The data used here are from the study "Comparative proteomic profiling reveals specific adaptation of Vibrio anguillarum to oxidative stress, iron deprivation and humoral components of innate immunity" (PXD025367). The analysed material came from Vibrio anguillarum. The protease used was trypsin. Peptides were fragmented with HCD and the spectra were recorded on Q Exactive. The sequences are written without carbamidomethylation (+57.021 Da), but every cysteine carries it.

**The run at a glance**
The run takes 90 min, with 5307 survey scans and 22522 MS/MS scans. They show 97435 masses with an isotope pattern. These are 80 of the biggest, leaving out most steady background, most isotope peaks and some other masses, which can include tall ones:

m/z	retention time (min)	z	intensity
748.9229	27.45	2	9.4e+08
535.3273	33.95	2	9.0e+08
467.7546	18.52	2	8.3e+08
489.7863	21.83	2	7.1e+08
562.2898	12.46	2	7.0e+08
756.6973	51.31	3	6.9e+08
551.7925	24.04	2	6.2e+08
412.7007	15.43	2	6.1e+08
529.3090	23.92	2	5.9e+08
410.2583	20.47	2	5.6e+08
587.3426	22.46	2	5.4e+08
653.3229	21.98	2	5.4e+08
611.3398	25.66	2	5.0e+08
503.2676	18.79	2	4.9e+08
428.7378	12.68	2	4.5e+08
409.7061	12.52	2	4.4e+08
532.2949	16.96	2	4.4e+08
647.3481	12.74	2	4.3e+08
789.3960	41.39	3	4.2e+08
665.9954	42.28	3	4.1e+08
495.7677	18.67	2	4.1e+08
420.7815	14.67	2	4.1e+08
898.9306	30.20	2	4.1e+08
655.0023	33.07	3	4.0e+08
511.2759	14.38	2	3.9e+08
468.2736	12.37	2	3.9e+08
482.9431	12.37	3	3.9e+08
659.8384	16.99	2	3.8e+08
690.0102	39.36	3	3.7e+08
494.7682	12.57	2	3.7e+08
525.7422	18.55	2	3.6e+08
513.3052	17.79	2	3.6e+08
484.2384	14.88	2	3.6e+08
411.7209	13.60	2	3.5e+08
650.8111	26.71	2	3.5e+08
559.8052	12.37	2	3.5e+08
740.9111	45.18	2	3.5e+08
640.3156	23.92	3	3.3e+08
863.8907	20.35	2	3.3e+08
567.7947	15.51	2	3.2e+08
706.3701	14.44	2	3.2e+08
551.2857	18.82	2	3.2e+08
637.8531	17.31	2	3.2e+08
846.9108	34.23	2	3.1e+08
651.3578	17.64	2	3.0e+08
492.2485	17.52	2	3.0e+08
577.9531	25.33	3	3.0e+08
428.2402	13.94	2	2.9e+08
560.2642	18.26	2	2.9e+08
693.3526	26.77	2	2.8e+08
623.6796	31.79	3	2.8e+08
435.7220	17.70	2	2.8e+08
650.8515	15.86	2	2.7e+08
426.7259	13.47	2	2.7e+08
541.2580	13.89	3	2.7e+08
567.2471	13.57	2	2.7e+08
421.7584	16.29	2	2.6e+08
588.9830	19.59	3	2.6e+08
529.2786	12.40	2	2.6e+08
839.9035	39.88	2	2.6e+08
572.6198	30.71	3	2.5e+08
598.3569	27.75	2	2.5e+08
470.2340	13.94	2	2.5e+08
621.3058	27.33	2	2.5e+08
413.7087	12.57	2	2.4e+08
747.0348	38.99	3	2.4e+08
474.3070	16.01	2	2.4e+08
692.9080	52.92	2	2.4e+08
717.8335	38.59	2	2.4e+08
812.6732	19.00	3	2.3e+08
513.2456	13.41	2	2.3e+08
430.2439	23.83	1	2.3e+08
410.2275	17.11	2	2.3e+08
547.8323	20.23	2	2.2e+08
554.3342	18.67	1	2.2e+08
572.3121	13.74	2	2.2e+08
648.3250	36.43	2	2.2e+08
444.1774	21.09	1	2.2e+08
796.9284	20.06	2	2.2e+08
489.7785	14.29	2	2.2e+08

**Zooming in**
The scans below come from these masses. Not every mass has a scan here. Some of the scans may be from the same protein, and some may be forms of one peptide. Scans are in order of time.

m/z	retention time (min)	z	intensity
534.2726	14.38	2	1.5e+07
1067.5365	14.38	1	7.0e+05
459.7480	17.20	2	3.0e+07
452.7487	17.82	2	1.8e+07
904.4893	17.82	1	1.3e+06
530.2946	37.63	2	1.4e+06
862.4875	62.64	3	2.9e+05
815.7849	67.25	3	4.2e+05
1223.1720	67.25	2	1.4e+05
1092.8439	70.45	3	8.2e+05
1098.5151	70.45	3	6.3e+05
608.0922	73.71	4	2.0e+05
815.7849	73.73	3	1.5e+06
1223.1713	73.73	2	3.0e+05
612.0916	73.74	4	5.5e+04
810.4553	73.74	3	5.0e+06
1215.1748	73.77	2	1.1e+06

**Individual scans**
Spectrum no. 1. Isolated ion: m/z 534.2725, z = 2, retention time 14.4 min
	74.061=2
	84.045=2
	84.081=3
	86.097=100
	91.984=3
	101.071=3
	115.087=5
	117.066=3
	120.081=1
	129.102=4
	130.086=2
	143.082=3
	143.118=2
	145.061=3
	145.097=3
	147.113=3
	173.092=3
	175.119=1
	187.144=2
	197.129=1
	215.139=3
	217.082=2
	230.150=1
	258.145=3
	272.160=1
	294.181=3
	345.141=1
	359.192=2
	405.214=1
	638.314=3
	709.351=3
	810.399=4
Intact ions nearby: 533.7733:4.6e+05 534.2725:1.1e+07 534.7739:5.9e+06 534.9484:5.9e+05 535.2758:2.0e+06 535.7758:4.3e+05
Best hit: SGITASEQFK (0.99)
Fragment ions: 74.06 -> imm(T); 84.05 -> imm(E-H2O); 84.08 -> imm(K-NH3); 86.10 -> imm(L/I); 101.07 -> imm(Q); 117.07 -> a2; 120.08 -> imm(F); 129.10 -> y1-H2O; 130.09 -> y1-NH3; 145.06 -> b2; 145.10 -> int(TA-CO); 147.11 -> y1; 173.09 -> int(TA); 187.14 -> int(IT-CO); 197.13 -> int(IT-H2O); 215.14 -> int(IT); 217.08 -> int(SE); 230.15 -> a3; 258.15 -> b3; 272.16 -> int(GIT); 294.18 -> y2; 345.14 -> int(SEQ); 359.19 -> b4; 405.21 -> y3-NH3; 638.31 -> y5; 709.35 -> y6; 810.40 -> y7

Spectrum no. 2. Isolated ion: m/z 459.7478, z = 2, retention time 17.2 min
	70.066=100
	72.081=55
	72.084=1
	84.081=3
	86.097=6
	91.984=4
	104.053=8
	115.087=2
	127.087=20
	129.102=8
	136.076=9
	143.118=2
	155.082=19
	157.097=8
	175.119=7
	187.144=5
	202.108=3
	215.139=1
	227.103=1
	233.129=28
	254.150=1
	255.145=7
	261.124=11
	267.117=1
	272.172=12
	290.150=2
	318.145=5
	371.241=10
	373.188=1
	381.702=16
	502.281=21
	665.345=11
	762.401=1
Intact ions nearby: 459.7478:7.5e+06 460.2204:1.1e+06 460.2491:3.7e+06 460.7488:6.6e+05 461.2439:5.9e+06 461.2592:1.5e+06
Best hit: VGPYMVPR (0.99)
Fragment ions: 70.07 -> imm(P); 72.08 -> imm(V); 104.05 -> imm(M); 127.09 -> int(GP-CO); 129.10 -> a2; 136.08 -> imm(Y); 155.08 -> int(GP); 157.10 -> b2; 175.12 -> y1; 233.13 -> int(PY-CO); 254.15 -> b3; 255.15 -> y2-NH3; 261.12 -> int(PY); 272.17 -> y2; 318.15 -> int(GPY); 371.24 -> y3; 373.19 -> y6-NH3 2+; 381.70 -> y6 2+; 502.28 -> y4; 665.35 -> y5; 762.40 -> y6

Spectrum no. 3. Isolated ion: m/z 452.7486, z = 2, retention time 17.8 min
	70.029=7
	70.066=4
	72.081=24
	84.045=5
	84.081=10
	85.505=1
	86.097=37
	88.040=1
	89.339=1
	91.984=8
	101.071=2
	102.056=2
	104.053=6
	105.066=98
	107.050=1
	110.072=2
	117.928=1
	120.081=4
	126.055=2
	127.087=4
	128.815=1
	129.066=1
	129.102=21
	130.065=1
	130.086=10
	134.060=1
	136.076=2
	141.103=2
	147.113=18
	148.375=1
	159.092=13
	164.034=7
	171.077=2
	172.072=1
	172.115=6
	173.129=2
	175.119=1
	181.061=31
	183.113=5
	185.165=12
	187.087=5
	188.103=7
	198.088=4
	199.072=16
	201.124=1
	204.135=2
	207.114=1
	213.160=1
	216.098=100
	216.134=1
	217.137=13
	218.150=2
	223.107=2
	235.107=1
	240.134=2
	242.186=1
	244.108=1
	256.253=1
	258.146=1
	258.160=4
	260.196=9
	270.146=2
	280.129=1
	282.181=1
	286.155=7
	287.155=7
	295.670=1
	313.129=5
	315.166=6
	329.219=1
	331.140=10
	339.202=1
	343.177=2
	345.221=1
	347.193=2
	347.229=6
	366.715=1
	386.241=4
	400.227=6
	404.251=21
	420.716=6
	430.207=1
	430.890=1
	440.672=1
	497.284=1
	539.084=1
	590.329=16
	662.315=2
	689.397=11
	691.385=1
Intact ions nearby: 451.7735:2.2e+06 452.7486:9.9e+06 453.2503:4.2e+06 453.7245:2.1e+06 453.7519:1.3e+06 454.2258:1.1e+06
Best hit: SQVWGSLK (0.99)
Fragment ions: 72.08 -> imm(V); 84.05 -> imm(Q-NH3); 84.08 -> imm(K-NH3); 86.10 -> imm(L/I); 101.07 -> imm(Q); 129.10 -> y1-H2O; 130.09 -> y1-NH3; 147.11 -> y1; 159.09 -> imm(W); 173.13 -> int(SL-CO); 183.11 -> int(SL-H2O); 188.10 -> a2; 198.09 -> b2-H2O; 199.07 -> b2-NH3; 201.12 -> int(SL); 216.10 -> b2; 240.13 -> int(GSL-H2O); 242.19 -> y2-H2O; 244.11 -> int(WG); 258.15 -> int(GSL); 258.16 -> int(VW-CO); 260.20 -> y2; 286.16 -> int(VW); 287.16 -> y5-NH3 2+; 295.67 -> y5 2+; 313.13 -> int(WGS-H2O); 315.17 -> b3; 329.22 -> y3-H2O; 331.14 -> int(WGS); 343.18 -> int(VWG); 347.23 -> y3; 386.24 -> y4-H2O; 400.23 -> y7-H2O 2+; 404.25 -> y4; 430.21 -> int(VWGS); 590.33 -> y5; 689.40 -> y6

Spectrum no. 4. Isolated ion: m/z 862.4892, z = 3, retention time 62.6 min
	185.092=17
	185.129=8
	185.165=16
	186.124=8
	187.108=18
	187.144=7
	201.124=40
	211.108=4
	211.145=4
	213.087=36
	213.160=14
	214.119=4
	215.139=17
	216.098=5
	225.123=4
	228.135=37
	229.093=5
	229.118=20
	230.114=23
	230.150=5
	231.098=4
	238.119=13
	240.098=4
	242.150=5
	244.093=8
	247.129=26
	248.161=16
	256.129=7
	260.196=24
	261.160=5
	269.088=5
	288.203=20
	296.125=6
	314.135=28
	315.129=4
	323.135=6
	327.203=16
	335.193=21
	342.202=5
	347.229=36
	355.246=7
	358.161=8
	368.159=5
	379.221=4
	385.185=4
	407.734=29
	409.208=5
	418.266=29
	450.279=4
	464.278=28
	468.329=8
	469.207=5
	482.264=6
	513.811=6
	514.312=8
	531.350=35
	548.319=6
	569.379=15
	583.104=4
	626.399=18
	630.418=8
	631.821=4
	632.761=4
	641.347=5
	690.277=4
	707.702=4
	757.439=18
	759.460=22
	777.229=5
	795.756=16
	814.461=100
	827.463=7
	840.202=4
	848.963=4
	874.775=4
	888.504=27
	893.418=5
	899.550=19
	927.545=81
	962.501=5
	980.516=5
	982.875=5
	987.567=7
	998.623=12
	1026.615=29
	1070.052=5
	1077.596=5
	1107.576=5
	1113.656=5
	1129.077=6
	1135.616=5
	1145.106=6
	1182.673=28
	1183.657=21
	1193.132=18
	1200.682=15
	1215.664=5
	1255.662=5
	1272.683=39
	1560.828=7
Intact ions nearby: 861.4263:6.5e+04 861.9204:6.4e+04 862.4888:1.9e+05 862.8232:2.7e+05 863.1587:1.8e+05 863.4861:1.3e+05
Best hit: RVVITGMGIVSSIGNNVEEVLASLK (0.99)
Fragment ions: 185.13 -> int(LA); 185.17 -> int(VI-CO); 186.12 -> int(NV-CO); 187.11 -> int(VS); 187.14 -> int(IT-CO); 201.12 -> y4-NH3 2+; 211.11 -> int(VE-H2O); 213.16 -> int(VI); 214.12 -> int(NV); 215.14 -> int(IT); 229.09 -> int(NN); 229.12 -> int(VE); 260.20 -> y2; 342.20 -> int(EVL); 347.23 -> y3; 355.25 -> b3; 358.16 -> int(VEE); 379.22 -> b7 2+; 385.19 -> int(GNNV); 407.73 -> b8 2+; 418.27 -> y4; 464.28 -> b9 2+; 468.33 -> b4; 513.81 -> b10 2+; 531.35 -> y5; 548.32 -> b11-H2O 2+; 569.38 -> b5; 626.40 -> b6; 630.42 -> y6; 757.44 -> b7; 759.46 -> y7; 814.46 -> b8; 888.50 -> y8; 899.55 -> a9; 927.55 -> b9; 980.52 -> y19 2+; 987.57 -> y9; 998.62 -> a10; 1026.62 -> b10; 1107.58 -> y22-NH3 2+; 1113.66 -> b11; 1182.67 -> b12-H2O; 1183.66 -> b12-NH3; 1200.68 -> b12; 1215.66 -> y11; 1255.66 -> y12-NH3; 1272.68 -> y12

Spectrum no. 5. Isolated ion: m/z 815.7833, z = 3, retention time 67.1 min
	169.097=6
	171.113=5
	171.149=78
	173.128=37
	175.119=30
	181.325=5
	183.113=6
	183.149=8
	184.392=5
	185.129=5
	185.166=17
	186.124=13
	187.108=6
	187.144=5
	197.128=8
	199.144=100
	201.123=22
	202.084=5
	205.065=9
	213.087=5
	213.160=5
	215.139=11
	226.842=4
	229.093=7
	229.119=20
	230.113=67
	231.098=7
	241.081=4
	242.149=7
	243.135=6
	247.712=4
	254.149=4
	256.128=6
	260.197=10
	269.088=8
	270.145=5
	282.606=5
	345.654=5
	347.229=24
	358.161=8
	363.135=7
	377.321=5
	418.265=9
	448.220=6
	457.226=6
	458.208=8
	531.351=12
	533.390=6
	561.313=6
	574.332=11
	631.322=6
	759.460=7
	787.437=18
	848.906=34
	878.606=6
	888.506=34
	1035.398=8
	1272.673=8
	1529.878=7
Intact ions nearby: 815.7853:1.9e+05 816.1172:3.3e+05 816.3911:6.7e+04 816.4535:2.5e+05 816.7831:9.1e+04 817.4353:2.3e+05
Compared with scan 4, this peptide measures about 140.12 Da lighter. The peaks in common include scan 4's y2, y3, y4, y5, y7, y8 and y12. Shifted by that mass: scan 4's b9 to 787.44 (b8 here).
Best hit: VVITGM(ox)GIVSSIGNNVEEVLASLK (0.90)
Fragment ions: 169.10 -> int(VS-H2O); 171.11 -> int(GI); 171.15 -> a2; 185.13 -> int(LA); 185.17 -> int(VI-CO); 187.11 -> int(VS); 187.14 -> int(IT-CO); 197.13 -> int(IT-H2O); 199.14 -> b2; 201.12 -> y4-NH3 2+; 205.07 -> int(GM(ox)); 213.16 -> int(VI); 215.14 -> int(IT); 229.09 -> int(NN); 229.12 -> int(VE); 260.20 -> y2; 347.23 -> y3; 358.16 -> int(VEE); 363.14 -> int(TGM(ox)G); 418.27 -> y4; 457.23 -> int(VEEV); 531.35 -> y5; 759.46 -> y7; 787.44 -> b8; 888.51 -> y8; 1272.67 -> y12

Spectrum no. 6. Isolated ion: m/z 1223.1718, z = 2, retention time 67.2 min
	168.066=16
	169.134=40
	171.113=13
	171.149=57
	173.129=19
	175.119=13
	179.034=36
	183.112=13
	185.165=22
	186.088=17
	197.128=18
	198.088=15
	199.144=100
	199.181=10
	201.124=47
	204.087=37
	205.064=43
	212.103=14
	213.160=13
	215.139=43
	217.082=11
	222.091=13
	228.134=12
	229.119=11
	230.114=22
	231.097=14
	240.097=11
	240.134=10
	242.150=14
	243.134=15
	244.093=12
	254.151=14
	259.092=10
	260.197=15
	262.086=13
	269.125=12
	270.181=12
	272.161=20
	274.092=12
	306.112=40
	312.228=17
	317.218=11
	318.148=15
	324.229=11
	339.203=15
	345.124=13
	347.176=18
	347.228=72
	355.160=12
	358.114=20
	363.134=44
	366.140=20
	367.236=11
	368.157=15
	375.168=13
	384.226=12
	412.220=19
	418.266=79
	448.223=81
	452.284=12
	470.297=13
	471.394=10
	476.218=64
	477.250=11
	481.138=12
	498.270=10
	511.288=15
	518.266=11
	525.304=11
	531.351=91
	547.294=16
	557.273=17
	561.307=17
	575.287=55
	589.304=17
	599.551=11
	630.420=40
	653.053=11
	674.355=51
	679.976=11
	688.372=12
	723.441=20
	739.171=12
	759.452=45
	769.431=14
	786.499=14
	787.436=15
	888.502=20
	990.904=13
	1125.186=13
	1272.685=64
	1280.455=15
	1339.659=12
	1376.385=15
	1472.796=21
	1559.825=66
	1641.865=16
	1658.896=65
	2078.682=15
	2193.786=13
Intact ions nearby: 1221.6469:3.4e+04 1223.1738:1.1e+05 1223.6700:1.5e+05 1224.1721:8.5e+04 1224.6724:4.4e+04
The same neutral mass as scan 5, in a different charge state and at about the same time. Recurring here: scan 5's b2, b8, y2, y3, y4, y5, y8 and y12.
Best hit: VVITGM(ox)GIVSSIGNNVEEVLASLK (0.99)
Fragment ions: 171.15 -> a2; 199.14 -> b2; 254.15 -> int(ITG-H2O); 260.20 -> y2; 262.09 -> int(GM(ox)G); 270.18 -> int(GIV); 272.16 -> int(ITG); 306.11 -> int(TGM(ox)); 312.23 -> b3; 318.15 -> int(M(ox)GI); 347.23 -> y3; 363.13 -> int(TGM(ox)G); 375.17 -> int(GM(ox)GI); 418.27 -> y4; 452.28 -> b5-H2O; 470.30 -> b5; 531.35 -> y5; 630.42 -> y6; 674.36 -> b7; 723.44 -> b8-CH4SO; 769.43 -> b8-H2O; 787.44 -> b8; 888.50 -> y8; 1272.69 -> y12; 1472.80 -> y14; 1559.83 -> y15; 1641.87 -> y16-NH3; 1658.90 -> y16

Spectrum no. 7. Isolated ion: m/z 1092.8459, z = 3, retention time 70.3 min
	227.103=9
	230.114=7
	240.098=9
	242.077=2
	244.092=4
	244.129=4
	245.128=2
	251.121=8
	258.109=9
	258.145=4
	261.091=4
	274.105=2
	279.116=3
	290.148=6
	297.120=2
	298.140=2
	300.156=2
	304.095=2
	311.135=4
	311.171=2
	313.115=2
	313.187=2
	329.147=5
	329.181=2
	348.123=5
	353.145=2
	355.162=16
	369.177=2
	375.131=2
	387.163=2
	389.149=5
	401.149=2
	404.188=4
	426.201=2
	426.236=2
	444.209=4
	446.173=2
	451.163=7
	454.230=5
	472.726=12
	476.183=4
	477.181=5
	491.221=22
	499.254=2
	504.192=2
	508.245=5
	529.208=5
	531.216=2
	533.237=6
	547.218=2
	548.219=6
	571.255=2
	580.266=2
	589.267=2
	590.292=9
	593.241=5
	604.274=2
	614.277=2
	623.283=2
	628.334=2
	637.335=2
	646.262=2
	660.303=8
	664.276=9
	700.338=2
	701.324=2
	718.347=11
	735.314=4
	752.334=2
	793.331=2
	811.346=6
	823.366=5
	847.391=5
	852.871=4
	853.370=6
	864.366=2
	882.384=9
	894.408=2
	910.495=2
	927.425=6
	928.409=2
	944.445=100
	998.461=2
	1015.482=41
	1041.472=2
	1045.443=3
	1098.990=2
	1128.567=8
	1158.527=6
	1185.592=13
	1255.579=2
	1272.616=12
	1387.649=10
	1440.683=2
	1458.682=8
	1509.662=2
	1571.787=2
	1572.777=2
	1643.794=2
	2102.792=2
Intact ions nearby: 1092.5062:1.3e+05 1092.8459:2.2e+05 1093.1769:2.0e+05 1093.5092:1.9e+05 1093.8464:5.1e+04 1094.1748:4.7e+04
Best hit: FMGDAAAFAYLSMEQAIADSGLAPEQVSNDR via the M+1 peak (0.98)
Fragment ions: 227.10 -> int(PE); 230.11 -> int(EQ-CO); 240.10 -> int(EQ-H2O); 244.09 -> int(GDA); 251.12 -> a2; 258.11 -> int(EQ); 258.15 -> int(SGL); 261.09 -> int(ME); 274.11 -> int(ADS); 279.12 -> b2; 290.15 -> y2; 298.14 -> int(APE); 300.16 -> int(IAD); 304.10 -> int(MGD); 311.14 -> int(EQA-H2O); 313.19 -> int(QAI); 329.15 -> int(EQA); 329.18 -> int(SGLA); 348.12 -> int(SME); 355.16 -> int(PEQ); 375.13 -> int(MGDA); 387.16 -> y3-NH3; 389.15 -> int(MEQ); 404.19 -> y3; 426.20 -> int(APEQ); 444.21 -> int(EQVS); 451.16 -> b4; 454.23 -> int(PEQV); 472.73 -> y8 2+; 476.18 -> int(SMEQ); 491.22 -> y4; 504.19 -> b5-H2O; 508.25 -> y9 2+; 590.29 -> y5; 593.24 -> b6; 646.26 -> b7-H2O; 664.28 -> b7; 700.34 -> y6-H2O; 701.32 -> y6-NH3; 718.35 -> y6; 793.33 -> b8-H2O; 811.35 -> b8; 847.39 -> y7; 864.37 -> b9-H2O; 882.38 -> b9; 927.43 -> y8-NH3; 944.45 -> y8; 998.46 -> y9-NH3; 1015.48 -> y9; 1045.44 -> b10; 1128.57 -> y10; 1158.53 -> b11; 1185.59 -> y11; 1255.58 -> y12-NH3; 1272.62 -> y12; 1387.65 -> y13; 1440.68 -> y14-H2O; 1458.68 -> y14; 1571.79 -> y15; 1572.78 -> y15 iso1

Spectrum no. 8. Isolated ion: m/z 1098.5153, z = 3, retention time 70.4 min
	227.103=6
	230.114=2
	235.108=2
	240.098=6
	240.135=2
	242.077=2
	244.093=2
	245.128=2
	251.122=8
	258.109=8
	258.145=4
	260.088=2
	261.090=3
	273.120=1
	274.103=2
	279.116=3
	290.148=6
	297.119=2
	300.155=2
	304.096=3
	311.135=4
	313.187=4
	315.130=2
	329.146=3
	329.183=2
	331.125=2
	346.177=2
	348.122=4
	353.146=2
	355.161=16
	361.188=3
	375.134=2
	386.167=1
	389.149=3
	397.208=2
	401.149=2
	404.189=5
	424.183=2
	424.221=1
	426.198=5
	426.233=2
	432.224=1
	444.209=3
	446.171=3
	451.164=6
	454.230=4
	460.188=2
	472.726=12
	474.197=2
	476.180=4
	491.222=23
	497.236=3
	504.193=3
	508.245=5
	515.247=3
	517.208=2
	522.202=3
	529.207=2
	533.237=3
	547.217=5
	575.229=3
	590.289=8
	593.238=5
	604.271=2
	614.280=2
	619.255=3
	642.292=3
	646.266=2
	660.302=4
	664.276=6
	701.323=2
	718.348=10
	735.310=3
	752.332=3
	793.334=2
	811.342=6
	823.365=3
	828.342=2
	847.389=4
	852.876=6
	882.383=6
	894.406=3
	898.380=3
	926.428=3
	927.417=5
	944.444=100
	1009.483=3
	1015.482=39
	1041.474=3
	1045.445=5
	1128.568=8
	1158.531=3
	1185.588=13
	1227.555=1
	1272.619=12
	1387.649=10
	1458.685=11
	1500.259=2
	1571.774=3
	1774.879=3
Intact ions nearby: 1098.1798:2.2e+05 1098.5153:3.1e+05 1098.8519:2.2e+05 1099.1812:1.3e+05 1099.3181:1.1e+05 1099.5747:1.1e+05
Best hit: FMGDAAAFAYLSM(ox)EQAIADSGLAPEQVSNDR via the M+2 peak (0.90)
Fragment ions: 227.10 -> int(PE); 230.11 -> int(EQ-CO); 235.11 -> int(AY); 240.10 -> int(EQ-H2O); 240.14 -> int(SGL-H2O); 242.08 -> int(DSG-H2O); 244.09 -> int(GDA); 251.12 -> a2; 258.11 -> int(EQ); 258.15 -> int(SGL); 260.09 -> int(DSG); 273.12 -> y2-NH3; 274.10 -> int(ADS); 279.12 -> b2; 290.15 -> y2; 300.16 -> int(IAD); 304.10 -> int(MGD); 311.14 -> int(EQA-H2O); 313.19 -> int(QAI); 315.13 -> int(GDAA); 329.15 -> int(EQA); 329.18 -> int(SGLA); 331.13 -> int(ADSG); 355.16 -> int(PEQ); 361.19 -> int(AAAF); 375.13 -> int(MGDA); 404.19 -> y3; 426.20 -> int(APEQ); 444.21 -> int(EQVS); 451.16 -> b4; 454.23 -> int(PEQV); 472.73 -> y8 2+; 474.20 -> y4-NH3; 476.18 -> int(M(ox)EQA); 491.22 -> y4; 504.19 -> b5-H2O; 508.25 -> y9 2+; 522.20 -> b5; 575.23 -> b6-H2O; 590.29 -> y5; 593.24 -> b6; 646.27 -> b7-H2O; 664.28 -> b7; 701.32 -> y6-NH3; 718.35 -> y6; 793.33 -> b8-H2O; 811.34 -> b8; 847.39 -> y7; 882.38 -> b9; 926.43 -> y8-H2O; 927.42 -> y8-NH3; 944.44 -> y8; 1015.48 -> y9; 1045.45 -> b10; 1128.57 -> y10; 1158.53 -> b11; 1185.59 -> y11; 1227.56 -> b12-H2O; 1272.62 -> y12; 1387.65 -> y13; 1458.69 -> y14; 1571.77 -> y15

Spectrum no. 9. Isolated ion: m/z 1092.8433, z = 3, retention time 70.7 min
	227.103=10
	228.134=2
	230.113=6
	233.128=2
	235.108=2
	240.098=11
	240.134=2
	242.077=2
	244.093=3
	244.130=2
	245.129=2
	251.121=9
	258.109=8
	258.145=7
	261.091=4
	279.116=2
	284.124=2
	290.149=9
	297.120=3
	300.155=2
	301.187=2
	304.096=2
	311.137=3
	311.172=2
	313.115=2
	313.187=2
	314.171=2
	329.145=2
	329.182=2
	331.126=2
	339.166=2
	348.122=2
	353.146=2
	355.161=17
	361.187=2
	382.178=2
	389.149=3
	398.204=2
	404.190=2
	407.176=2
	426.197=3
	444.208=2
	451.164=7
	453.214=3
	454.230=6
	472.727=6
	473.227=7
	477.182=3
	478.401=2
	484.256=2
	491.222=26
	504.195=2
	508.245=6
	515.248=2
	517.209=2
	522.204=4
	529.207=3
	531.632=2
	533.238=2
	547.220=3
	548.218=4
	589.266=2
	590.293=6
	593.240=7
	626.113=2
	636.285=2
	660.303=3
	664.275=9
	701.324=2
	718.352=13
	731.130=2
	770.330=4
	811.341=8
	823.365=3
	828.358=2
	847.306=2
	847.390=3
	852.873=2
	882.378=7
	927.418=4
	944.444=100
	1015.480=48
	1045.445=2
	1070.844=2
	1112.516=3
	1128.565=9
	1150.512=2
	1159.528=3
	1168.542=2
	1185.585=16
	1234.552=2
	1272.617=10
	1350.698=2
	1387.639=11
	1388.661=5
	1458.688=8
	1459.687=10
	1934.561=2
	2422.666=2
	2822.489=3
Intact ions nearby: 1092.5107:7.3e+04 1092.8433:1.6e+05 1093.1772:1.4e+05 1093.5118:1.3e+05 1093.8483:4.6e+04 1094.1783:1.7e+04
Best hit: FMGDAAAFAYLSMEQAIADSGLAPEQVSNDR via the M+1 peak (0.99)
Fragment ions: 227.10 -> int(PE); 228.13 -> int(QV); 230.11 -> int(EQ-CO); 235.11 -> int(AY); 240.10 -> int(EQ-H2O); 240.13 -> int(SGL-H2O); 244.09 -> int(GDA); 251.12 -> a2; 258.11 -> int(EQ); 258.15 -> int(SGL); 261.09 -> int(ME); 279.12 -> b2; 290.15 -> y2; 300.16 -> int(IAD); 304.10 -> int(MGD); 311.14 -> int(EQA-H2O); 313.19 -> int(QAI); 329.15 -> int(EQA); 329.18 -> int(SGLA); 331.13 -> int(ADSG); 348.12 -> int(SME); 355.16 -> int(PEQ); 361.19 -> int(AAAF); 382.18 -> int(FAY); 389.15 -> int(MEQ); 404.19 -> y3; 426.20 -> int(APEQ); 444.21 -> int(EQVS); 451.16 -> b4; 453.21 -> int(AFAY); 454.23 -> int(PEQV); 472.73 -> y8 2+; 473.23 -> y8 2+ iso1; 491.22 -> y4; 504.20 -> b5-H2O; 508.25 -> y9 2+; 522.20 -> b5; 590.29 -> y5; 593.24 -> b6; 636.29 -> a7; 664.28 -> b7; 701.32 -> y6-NH3; 718.35 -> y6; 811.34 -> b8; 847.39 -> y7; 882.38 -> b9; 927.42 -> y8-NH3; 944.44 -> y8; 1015.48 -> y9; 1045.45 -> b10; 1128.57 -> y10; 1185.59 -> y11; 1272.62 -> y12; 1387.64 -> y13; 1458.69 -> y14; 1459.69 -> y14 iso1

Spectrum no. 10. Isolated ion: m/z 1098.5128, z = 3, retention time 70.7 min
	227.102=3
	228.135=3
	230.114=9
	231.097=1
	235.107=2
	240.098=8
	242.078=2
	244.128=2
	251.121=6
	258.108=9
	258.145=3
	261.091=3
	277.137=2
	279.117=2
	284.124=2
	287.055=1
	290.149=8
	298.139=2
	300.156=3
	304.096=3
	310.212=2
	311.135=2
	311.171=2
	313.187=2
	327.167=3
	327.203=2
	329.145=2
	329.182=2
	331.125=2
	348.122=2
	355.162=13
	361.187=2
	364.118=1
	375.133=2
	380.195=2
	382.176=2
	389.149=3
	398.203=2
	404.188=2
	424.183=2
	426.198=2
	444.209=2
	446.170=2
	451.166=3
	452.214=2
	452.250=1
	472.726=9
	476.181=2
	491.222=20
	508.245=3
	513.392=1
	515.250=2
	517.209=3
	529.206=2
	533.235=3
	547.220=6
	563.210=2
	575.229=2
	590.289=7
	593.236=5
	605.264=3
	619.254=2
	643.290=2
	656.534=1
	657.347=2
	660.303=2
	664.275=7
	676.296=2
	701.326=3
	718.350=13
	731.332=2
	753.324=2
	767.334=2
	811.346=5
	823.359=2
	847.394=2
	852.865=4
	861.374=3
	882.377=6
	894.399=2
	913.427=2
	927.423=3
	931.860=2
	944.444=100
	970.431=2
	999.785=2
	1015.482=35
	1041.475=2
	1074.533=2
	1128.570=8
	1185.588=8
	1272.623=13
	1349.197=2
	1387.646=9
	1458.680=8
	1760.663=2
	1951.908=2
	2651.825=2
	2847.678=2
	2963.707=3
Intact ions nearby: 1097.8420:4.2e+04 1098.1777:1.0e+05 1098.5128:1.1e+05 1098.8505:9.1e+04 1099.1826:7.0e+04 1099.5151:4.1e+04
Best hit: FMGDAAAFAYLSM(ox)EQAIADSGLAPEQVSNDR via the M+2 peak (0.98)
Fragment ions: 227.10 -> int(PE); 228.14 -> int(QV); 230.11 -> int(EQ-CO); 235.11 -> int(AY); 240.10 -> int(EQ-H2O); 251.12 -> a2; 258.11 -> int(EQ); 258.15 -> int(SGL); 279.12 -> b2; 290.15 -> y2; 298.14 -> int(APE); 300.16 -> int(IAD); 304.10 -> int(MGD); 311.14 -> int(EQA-H2O); 313.19 -> int(QAI); 329.15 -> int(EQA); 329.18 -> int(SGLA); 331.13 -> int(ADSG); 355.16 -> int(PEQ); 361.19 -> int(AAAF); 364.12 -> int(SM(ox)E); 375.13 -> int(MGDA); 382.18 -> int(FAY); 404.19 -> y3; 426.20 -> int(APEQ); 444.21 -> int(EQVS); 451.17 -> b4; 472.73 -> y8 2+; 476.18 -> int(M(ox)EQA); 491.22 -> y4; 508.25 -> y9 2+; 575.23 -> b6-H2O; 590.29 -> y5; 593.24 -> b6; 664.28 -> b7; 701.33 -> y6-NH3; 718.35 -> y6; 811.35 -> b8; 847.39 -> y7; 882.38 -> b9; 927.42 -> y8-NH3; 944.44 -> y8; 1015.48 -> y9; 1128.57 -> y10; 1185.59 -> y11; 1272.62 -> y12; 1387.65 -> y13; 1458.68 -> y14

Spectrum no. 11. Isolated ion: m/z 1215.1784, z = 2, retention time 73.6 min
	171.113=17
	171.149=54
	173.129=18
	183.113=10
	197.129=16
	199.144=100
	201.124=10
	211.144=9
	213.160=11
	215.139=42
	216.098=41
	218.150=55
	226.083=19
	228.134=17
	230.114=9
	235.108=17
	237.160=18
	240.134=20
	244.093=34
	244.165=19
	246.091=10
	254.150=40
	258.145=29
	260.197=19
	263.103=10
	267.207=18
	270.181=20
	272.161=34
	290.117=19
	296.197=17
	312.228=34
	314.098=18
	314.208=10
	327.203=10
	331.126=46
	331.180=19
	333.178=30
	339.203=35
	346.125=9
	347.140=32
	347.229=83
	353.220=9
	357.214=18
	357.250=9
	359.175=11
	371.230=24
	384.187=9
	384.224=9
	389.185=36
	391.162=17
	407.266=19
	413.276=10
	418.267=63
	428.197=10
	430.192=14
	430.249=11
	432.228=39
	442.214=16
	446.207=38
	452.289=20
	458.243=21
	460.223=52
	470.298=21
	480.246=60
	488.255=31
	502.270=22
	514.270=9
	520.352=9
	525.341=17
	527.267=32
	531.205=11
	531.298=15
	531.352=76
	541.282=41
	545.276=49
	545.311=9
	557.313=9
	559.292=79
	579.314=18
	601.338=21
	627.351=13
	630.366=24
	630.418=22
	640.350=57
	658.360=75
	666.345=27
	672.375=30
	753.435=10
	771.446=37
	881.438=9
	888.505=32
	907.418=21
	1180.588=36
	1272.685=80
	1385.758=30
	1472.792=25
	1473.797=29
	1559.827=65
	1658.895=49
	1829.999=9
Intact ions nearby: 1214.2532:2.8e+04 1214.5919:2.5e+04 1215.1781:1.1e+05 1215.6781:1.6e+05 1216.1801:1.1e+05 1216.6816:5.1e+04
Against scan 5, the neutral mass is about 15.99 Da lighter. The peaks in common include that scan's b2, y2, y3, y4, y5, y8 and y12. Moved by the same mass: that scan's b8 to 771.45.
Best hit: VVITGMGIVSSIGNNVEEVLASLK (0.99)
Fragment ions: 171.15 -> a2; 199.14 -> b2; 240.13 -> int(SIG-H2O); 246.09 -> int(GMG); 254.15 -> int(ITG-H2O); 258.15 -> int(SIG); 260.20 -> y2; 270.18 -> int(GIV); 272.16 -> int(ITG); 290.12 -> int(TGM); 296.20 -> int(VIT-H2O); 312.23 -> b3; 314.21 -> int(VIT); 347.14 -> int(TGMG); 347.23 -> y3; 357.21 -> int(GIVS); 359.18 -> int(GMGI); 371.23 -> int(VITG); 413.28 -> b4; 418.27 -> y4; 452.29 -> b5-H2O; 470.30 -> b5; 531.35 -> y5; 601.34 -> b6; 630.37 -> a7; 630.42 -> y6; 640.35 -> b7-H2O; 658.36 -> b7; 753.44 -> b8-H2O; 771.45 -> b8; 888.51 -> y8; 1272.69 -> y12; 1385.76 -> y13; 1472.79 -> y14; 1473.80 -> y14 iso1; 1559.83 -> y15; 1658.90 -> y16

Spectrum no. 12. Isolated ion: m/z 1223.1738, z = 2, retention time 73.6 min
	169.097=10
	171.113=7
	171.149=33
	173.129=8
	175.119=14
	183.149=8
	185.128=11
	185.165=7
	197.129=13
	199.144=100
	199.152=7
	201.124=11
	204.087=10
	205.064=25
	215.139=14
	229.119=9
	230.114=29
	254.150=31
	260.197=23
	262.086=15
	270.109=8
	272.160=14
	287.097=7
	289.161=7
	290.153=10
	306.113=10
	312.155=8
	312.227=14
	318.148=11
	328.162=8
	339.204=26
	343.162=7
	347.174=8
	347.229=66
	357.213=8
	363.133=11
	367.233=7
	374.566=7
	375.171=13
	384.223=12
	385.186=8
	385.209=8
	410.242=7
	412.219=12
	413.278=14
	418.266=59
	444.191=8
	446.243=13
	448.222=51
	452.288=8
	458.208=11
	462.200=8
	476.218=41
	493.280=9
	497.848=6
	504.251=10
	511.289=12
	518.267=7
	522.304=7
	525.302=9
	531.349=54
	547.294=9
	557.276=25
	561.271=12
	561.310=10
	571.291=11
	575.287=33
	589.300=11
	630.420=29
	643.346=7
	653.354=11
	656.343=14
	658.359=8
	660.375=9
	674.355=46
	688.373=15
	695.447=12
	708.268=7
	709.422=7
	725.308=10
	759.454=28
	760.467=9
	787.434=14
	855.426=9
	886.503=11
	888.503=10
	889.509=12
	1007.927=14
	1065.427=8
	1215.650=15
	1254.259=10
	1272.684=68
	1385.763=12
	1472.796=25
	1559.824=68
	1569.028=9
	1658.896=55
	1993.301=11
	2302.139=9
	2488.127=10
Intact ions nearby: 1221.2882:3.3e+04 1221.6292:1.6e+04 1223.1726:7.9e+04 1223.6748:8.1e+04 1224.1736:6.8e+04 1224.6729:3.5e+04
The same precursor as scan 6, but 6 min later. Recurring here: scan 6's y4, y5, y6, y8, y12, y14, y15 and y16.
Best hit: VVITGM(ox)GIVSSIGNNVEEVLASLK (0.99)
Fragment ions: 171.11 -> int(GI); 171.15 -> a2; 173.13 -> int(SI-CO); 185.13 -> int(LA); 197.13 -> int(IT-H2O); 199.14 -> b2; 201.12 -> int(SI); 205.06 -> int(GM(ox)); 215.14 -> int(IT); 229.12 -> int(VE); 254.15 -> int(ITG-H2O); 260.20 -> y2; 262.09 -> int(GM(ox)G); 272.16 -> int(ITG); 306.11 -> int(TGM(ox)); 312.23 -> b3; 318.15 -> int(M(ox)GI); 328.16 -> int(NNV); 343.16 -> int(NVE); 347.23 -> y3; 357.21 -> int(GIVS); 363.13 -> int(TGM(ox)G); 375.17 -> int(GM(ox)GI); 385.19 -> int(GNNV); 413.28 -> b4; 418.27 -> y4; 452.29 -> b5-H2O; 531.35 -> y5; 630.42 -> y6; 656.34 -> b7-H2O; 674.36 -> b7; 759.45 -> y7; 787.43 -> b8; 886.50 -> b9; 888.50 -> y8; 889.51 -> y8 iso1; 1215.65 -> y11; 1272.68 -> y12; 1385.76 -> y13; 1472.80 -> y14; 1559.82 -> y15; 1658.90 -> y16

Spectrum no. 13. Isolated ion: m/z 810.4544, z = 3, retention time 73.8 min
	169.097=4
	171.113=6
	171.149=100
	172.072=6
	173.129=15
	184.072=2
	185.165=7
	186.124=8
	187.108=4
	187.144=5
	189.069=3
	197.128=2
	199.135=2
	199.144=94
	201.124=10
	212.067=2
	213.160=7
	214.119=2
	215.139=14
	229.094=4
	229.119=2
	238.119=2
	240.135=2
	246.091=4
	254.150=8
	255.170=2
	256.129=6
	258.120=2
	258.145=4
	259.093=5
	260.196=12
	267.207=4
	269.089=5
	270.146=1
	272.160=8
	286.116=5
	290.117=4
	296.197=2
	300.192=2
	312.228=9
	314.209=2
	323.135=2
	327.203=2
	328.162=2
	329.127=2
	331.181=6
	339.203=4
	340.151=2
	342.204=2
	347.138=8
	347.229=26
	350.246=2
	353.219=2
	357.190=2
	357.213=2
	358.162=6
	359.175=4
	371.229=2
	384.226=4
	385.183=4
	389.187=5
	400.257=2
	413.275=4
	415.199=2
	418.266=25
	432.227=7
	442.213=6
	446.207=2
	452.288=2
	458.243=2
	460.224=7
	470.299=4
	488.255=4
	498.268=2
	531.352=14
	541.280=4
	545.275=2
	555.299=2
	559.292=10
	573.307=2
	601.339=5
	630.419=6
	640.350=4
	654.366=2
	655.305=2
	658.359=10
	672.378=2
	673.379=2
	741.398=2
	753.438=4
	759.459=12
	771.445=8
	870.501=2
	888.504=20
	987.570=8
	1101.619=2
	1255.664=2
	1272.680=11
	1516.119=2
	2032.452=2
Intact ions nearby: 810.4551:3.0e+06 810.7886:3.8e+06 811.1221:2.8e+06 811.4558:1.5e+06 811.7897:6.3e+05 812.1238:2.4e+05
Same neutral mass as scan 11, at another charge and at about the same time. Recurring here: that scan's b8, y2, y3, y4, y5, y6, y8 and y12.
Best hit: VVITGMGIVSSIGNNVEEVLASLK (0.99)
Fragment ions: 169.10 -> int(VS-H2O); 171.11 -> int(GI); 171.15 -> a2; 172.07 -> int(GN); 185.17 -> int(VI-CO); 186.12 -> int(NV-CO); 187.11 -> int(VS); 187.14 -> int(IT-CO); 189.07 -> int(GM); 197.13 -> int(IT-H2O); 199.14 -> b2; 201.12 -> y4-NH3 2+; 213.16 -> int(VI); 214.12 -> int(NV); 215.14 -> int(IT); 229.09 -> int(NN); 229.12 -> int(VE); 240.14 -> int(SIG-H2O); 246.09 -> int(GMG); 254.15 -> int(ITG-H2O); 258.15 -> int(SIG); 259.09 -> int(EE); 260.20 -> y2; 272.16 -> int(ITG); 286.12 -> int(GNN); 290.12 -> int(TGM); 296.20 -> int(VIT-H2O); 300.19 -> int(IVS); 312.23 -> b3; 314.21 -> int(VIT); 328.16 -> int(NNV); 340.15 -> int(VEE-H2O); 342.20 -> int(EVL); 347.14 -> int(TGMG); 347.23 -> y3; 357.21 -> int(GIVS); 358.16 -> int(VEE); 359.18 -> int(GMGI); 371.23 -> y7-H2O 2+; 385.18 -> int(GNNV); 400.26 -> y4-H2O; 413.28 -> b4; 418.27 -> y4; 452.29 -> b5-H2O; 470.30 -> b5; 531.35 -> y5; 601.34 -> b6; 630.42 -> y6; 640.35 -> b7-H2O; 658.36 -> b7; 753.44 -> b8-H2O; 759.46 -> y7; 771.45 -> b8; 888.50 -> y8; 987.57 -> y9; 1101.62 -> y10; 1255.66 -> y12-NH3; 1272.68 -> y12

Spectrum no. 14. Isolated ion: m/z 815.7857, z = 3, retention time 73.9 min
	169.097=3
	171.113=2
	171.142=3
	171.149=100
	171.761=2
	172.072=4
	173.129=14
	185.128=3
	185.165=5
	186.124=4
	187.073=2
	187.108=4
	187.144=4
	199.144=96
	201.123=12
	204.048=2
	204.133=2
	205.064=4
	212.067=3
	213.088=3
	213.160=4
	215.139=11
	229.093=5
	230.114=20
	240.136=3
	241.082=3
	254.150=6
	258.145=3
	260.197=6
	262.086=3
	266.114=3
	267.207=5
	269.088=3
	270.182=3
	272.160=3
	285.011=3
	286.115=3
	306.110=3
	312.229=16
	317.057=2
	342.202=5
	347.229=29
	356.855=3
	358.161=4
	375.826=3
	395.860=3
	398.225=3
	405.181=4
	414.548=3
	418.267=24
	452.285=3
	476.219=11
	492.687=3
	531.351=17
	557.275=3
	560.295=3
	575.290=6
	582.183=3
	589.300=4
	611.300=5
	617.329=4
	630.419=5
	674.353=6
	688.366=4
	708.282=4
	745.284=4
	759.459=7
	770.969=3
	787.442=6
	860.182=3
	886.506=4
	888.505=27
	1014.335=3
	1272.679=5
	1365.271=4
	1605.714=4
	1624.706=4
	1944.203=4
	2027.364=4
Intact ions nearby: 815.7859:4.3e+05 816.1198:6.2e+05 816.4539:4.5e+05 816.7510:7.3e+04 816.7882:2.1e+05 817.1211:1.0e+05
Same neutral mass as scan 12, at another charge and at about the same time. Recurring here: scan 12's y2, y3, y4, y5, y6, y7, y8 and y12.
Best hit: VVITGM(ox)GIVSSIGNNVEEVLASLK (0.99)
Fragment ions: 169.10 -> int(VS-H2O); 171.11 -> int(GI); 171.15 -> a2; 172.07 -> int(GN); 185.13 -> int(LA); 185.17 -> int(VI-CO); 187.11 -> int(VS); 187.14 -> int(IT-CO); 199.14 -> b2; 201.12 -> y4-NH3 2+; 205.06 -> int(GM(ox)); 213.16 -> int(VI); 215.14 -> int(IT); 229.09 -> int(NN); 240.14 -> int(SIG-H2O); 254.15 -> int(ITG-H2O); 258.15 -> int(SIG); 260.20 -> y2; 262.09 -> int(GM(ox)G); 270.18 -> int(GIV); 272.16 -> int(ITG); 286.12 -> int(GNN); 306.11 -> int(TGM(ox)); 312.23 -> b3; 342.20 -> int(EVL); 347.23 -> y3; 358.16 -> int(VEE); 418.27 -> y4; 452.29 -> b5-H2O; 531.35 -> y5; 617.33 -> b6; 630.42 -> y6; 674.35 -> b7; 759.46 -> y7; 787.44 -> b8; 886.51 -> b9; 888.51 -> y8; 1272.68 -> y12

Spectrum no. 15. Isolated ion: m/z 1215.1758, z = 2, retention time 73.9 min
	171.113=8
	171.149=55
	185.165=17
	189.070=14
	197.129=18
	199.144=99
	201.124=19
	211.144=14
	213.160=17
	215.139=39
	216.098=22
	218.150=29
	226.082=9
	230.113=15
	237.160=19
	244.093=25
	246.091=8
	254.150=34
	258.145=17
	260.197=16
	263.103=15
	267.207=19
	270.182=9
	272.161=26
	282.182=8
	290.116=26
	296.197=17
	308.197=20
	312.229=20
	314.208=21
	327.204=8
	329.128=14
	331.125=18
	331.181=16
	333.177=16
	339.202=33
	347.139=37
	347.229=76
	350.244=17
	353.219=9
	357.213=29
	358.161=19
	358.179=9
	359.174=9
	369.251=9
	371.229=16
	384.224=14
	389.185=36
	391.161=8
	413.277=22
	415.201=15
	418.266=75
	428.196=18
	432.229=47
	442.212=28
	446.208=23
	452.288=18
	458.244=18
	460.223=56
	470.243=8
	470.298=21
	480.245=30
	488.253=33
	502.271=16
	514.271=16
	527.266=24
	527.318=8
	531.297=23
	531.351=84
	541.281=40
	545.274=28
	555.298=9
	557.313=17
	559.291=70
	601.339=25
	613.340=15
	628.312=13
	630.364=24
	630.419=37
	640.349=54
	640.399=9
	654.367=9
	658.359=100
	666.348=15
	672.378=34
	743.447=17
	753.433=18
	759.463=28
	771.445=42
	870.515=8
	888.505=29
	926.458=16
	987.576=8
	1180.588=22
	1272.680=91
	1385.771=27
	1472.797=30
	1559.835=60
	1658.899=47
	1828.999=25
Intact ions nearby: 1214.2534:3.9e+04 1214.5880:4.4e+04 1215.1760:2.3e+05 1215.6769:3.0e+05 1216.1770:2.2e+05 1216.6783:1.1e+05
Same neutral mass as scan 13, in a different charge state and at about the same time. Recurring here: that scan's y3, y4, y5, y6, y7, y8, y9 and y12.
Best hit: VVITGMGIVSSIGNNVEEVLASLK (0.99)
Fragment ions: 171.11 -> int(GI); 171.15 -> a2; 185.17 -> int(VI-CO); 189.07 -> int(GM); 197.13 -> int(IT-H2O); 199.14 -> b2; 201.12 -> int(SI); 213.16 -> int(VI); 215.14 -> int(IT); 246.09 -> int(GMG); 254.15 -> int(ITG-H2O); 258.15 -> int(SIG); 260.20 -> y2; 270.18 -> int(GIV); 272.16 -> int(ITG); 290.12 -> int(TGM); 296.20 -> int(VIT-H2O); 312.23 -> b3; 314.21 -> int(VIT); 347.14 -> int(TGMG); 347.23 -> y3; 357.21 -> int(GIVS); 358.16 -> int(VEE); 359.17 -> int(GMGI); 371.23 -> int(VITG); 413.28 -> b4; 418.27 -> y4; 452.29 -> b5-H2O; 470.30 -> b5; 531.35 -> y5; 601.34 -> b6; 630.36 -> a7; 630.42 -> y6; 640.35 -> b7-H2O; 658.36 -> b7; 743.45 -> a8; 753.43 -> b8-H2O; 759.46 -> y7; 771.45 -> b8; 870.52 -> b9; 888.51 -> y8; 987.58 -> y9; 1272.68 -> y12; 1385.77 -> y13; 1472.80 -> y14; 1559.84 -> y15; 1658.90 -> y16; 1829.00 -> y18

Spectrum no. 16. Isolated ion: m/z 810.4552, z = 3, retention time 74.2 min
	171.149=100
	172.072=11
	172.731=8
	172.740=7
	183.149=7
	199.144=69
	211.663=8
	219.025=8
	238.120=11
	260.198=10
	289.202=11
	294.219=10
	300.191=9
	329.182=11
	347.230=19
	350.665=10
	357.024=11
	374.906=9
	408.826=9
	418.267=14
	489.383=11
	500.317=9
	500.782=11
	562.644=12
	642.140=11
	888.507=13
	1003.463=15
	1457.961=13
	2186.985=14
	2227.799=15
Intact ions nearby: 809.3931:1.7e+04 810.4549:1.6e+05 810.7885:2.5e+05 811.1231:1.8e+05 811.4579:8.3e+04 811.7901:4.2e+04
The same neutral mass as scan 11, in a different charge state. Shared peaks include that scan's b2, y2, y3, y4 and y8.
Best hit: VVITGMGIVSSIGNNVEEVLASLK (0.60) or something unlisted (0.40)
Fragment ions: 171.15 -> a2; 172.07 -> int(GN); 199.14 -> b2; 260.20 -> y2; 294.22 -> b3-H2O; 300.19 -> int(IVS); 347.23 -> y3; 418.27 -> y4; 888.51 -> y8

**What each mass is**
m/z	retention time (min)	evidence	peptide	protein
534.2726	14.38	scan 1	SGITASEQFK	fabB
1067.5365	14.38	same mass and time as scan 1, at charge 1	SGITASEQFK	fabB
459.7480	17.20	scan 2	VGPYMVPR	fabB
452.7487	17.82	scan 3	SQVWGSLK	fabB
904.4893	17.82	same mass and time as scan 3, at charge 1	SQVWGSLK	fabB
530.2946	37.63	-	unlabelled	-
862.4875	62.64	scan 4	RVVITGMGIVSSIGNNVEEVLASLK	fabB
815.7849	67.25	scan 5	VVITGM(ox)GIVSSIGNNVEEVLASLK	fabB
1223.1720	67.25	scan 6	VVITGM(ox)GIVSSIGNNVEEVLASLK	fabB
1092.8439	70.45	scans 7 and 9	FMGDAAAFAYLSMEQAIADSGLAPEQVSNDR via the M+1 peak	fabB
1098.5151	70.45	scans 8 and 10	FMGDAAAFAYLSM(ox)EQAIADSGLAPEQVSNDR via the M+2 peak	fabB
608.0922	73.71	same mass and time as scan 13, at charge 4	VVITGMGIVSSIGNNVEEVLASLK	fabB
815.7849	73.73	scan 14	VVITGM(ox)GIVSSIGNNVEEVLASLK	fabB
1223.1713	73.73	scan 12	VVITGM(ox)GIVSSIGNNVEEVLASLK	fabB
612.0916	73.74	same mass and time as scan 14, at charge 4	VVITGM(ox)GIVSSIGNNVEEVLASLK	fabB
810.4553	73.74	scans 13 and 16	VVITGMGIVSSIGNNVEEVLASLK	fabB
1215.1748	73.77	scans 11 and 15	VVITGMGIVSSIGNNVEEVLASLK	fabB

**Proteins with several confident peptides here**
- Scans 1, 2, 3, 4, 5, 6, 7, 8, 9, 10, 11, 12, 13, 14 and 15: 6 peptides of 3-oxoacyl-[acyl-carrier-protein] synthase 1 (fabB, A0A191W5F1). These scans cover residues 3-27, 31-40, 46-53, 67-97 and 127-134 of its 403 residues. Scan 16 may belong here too.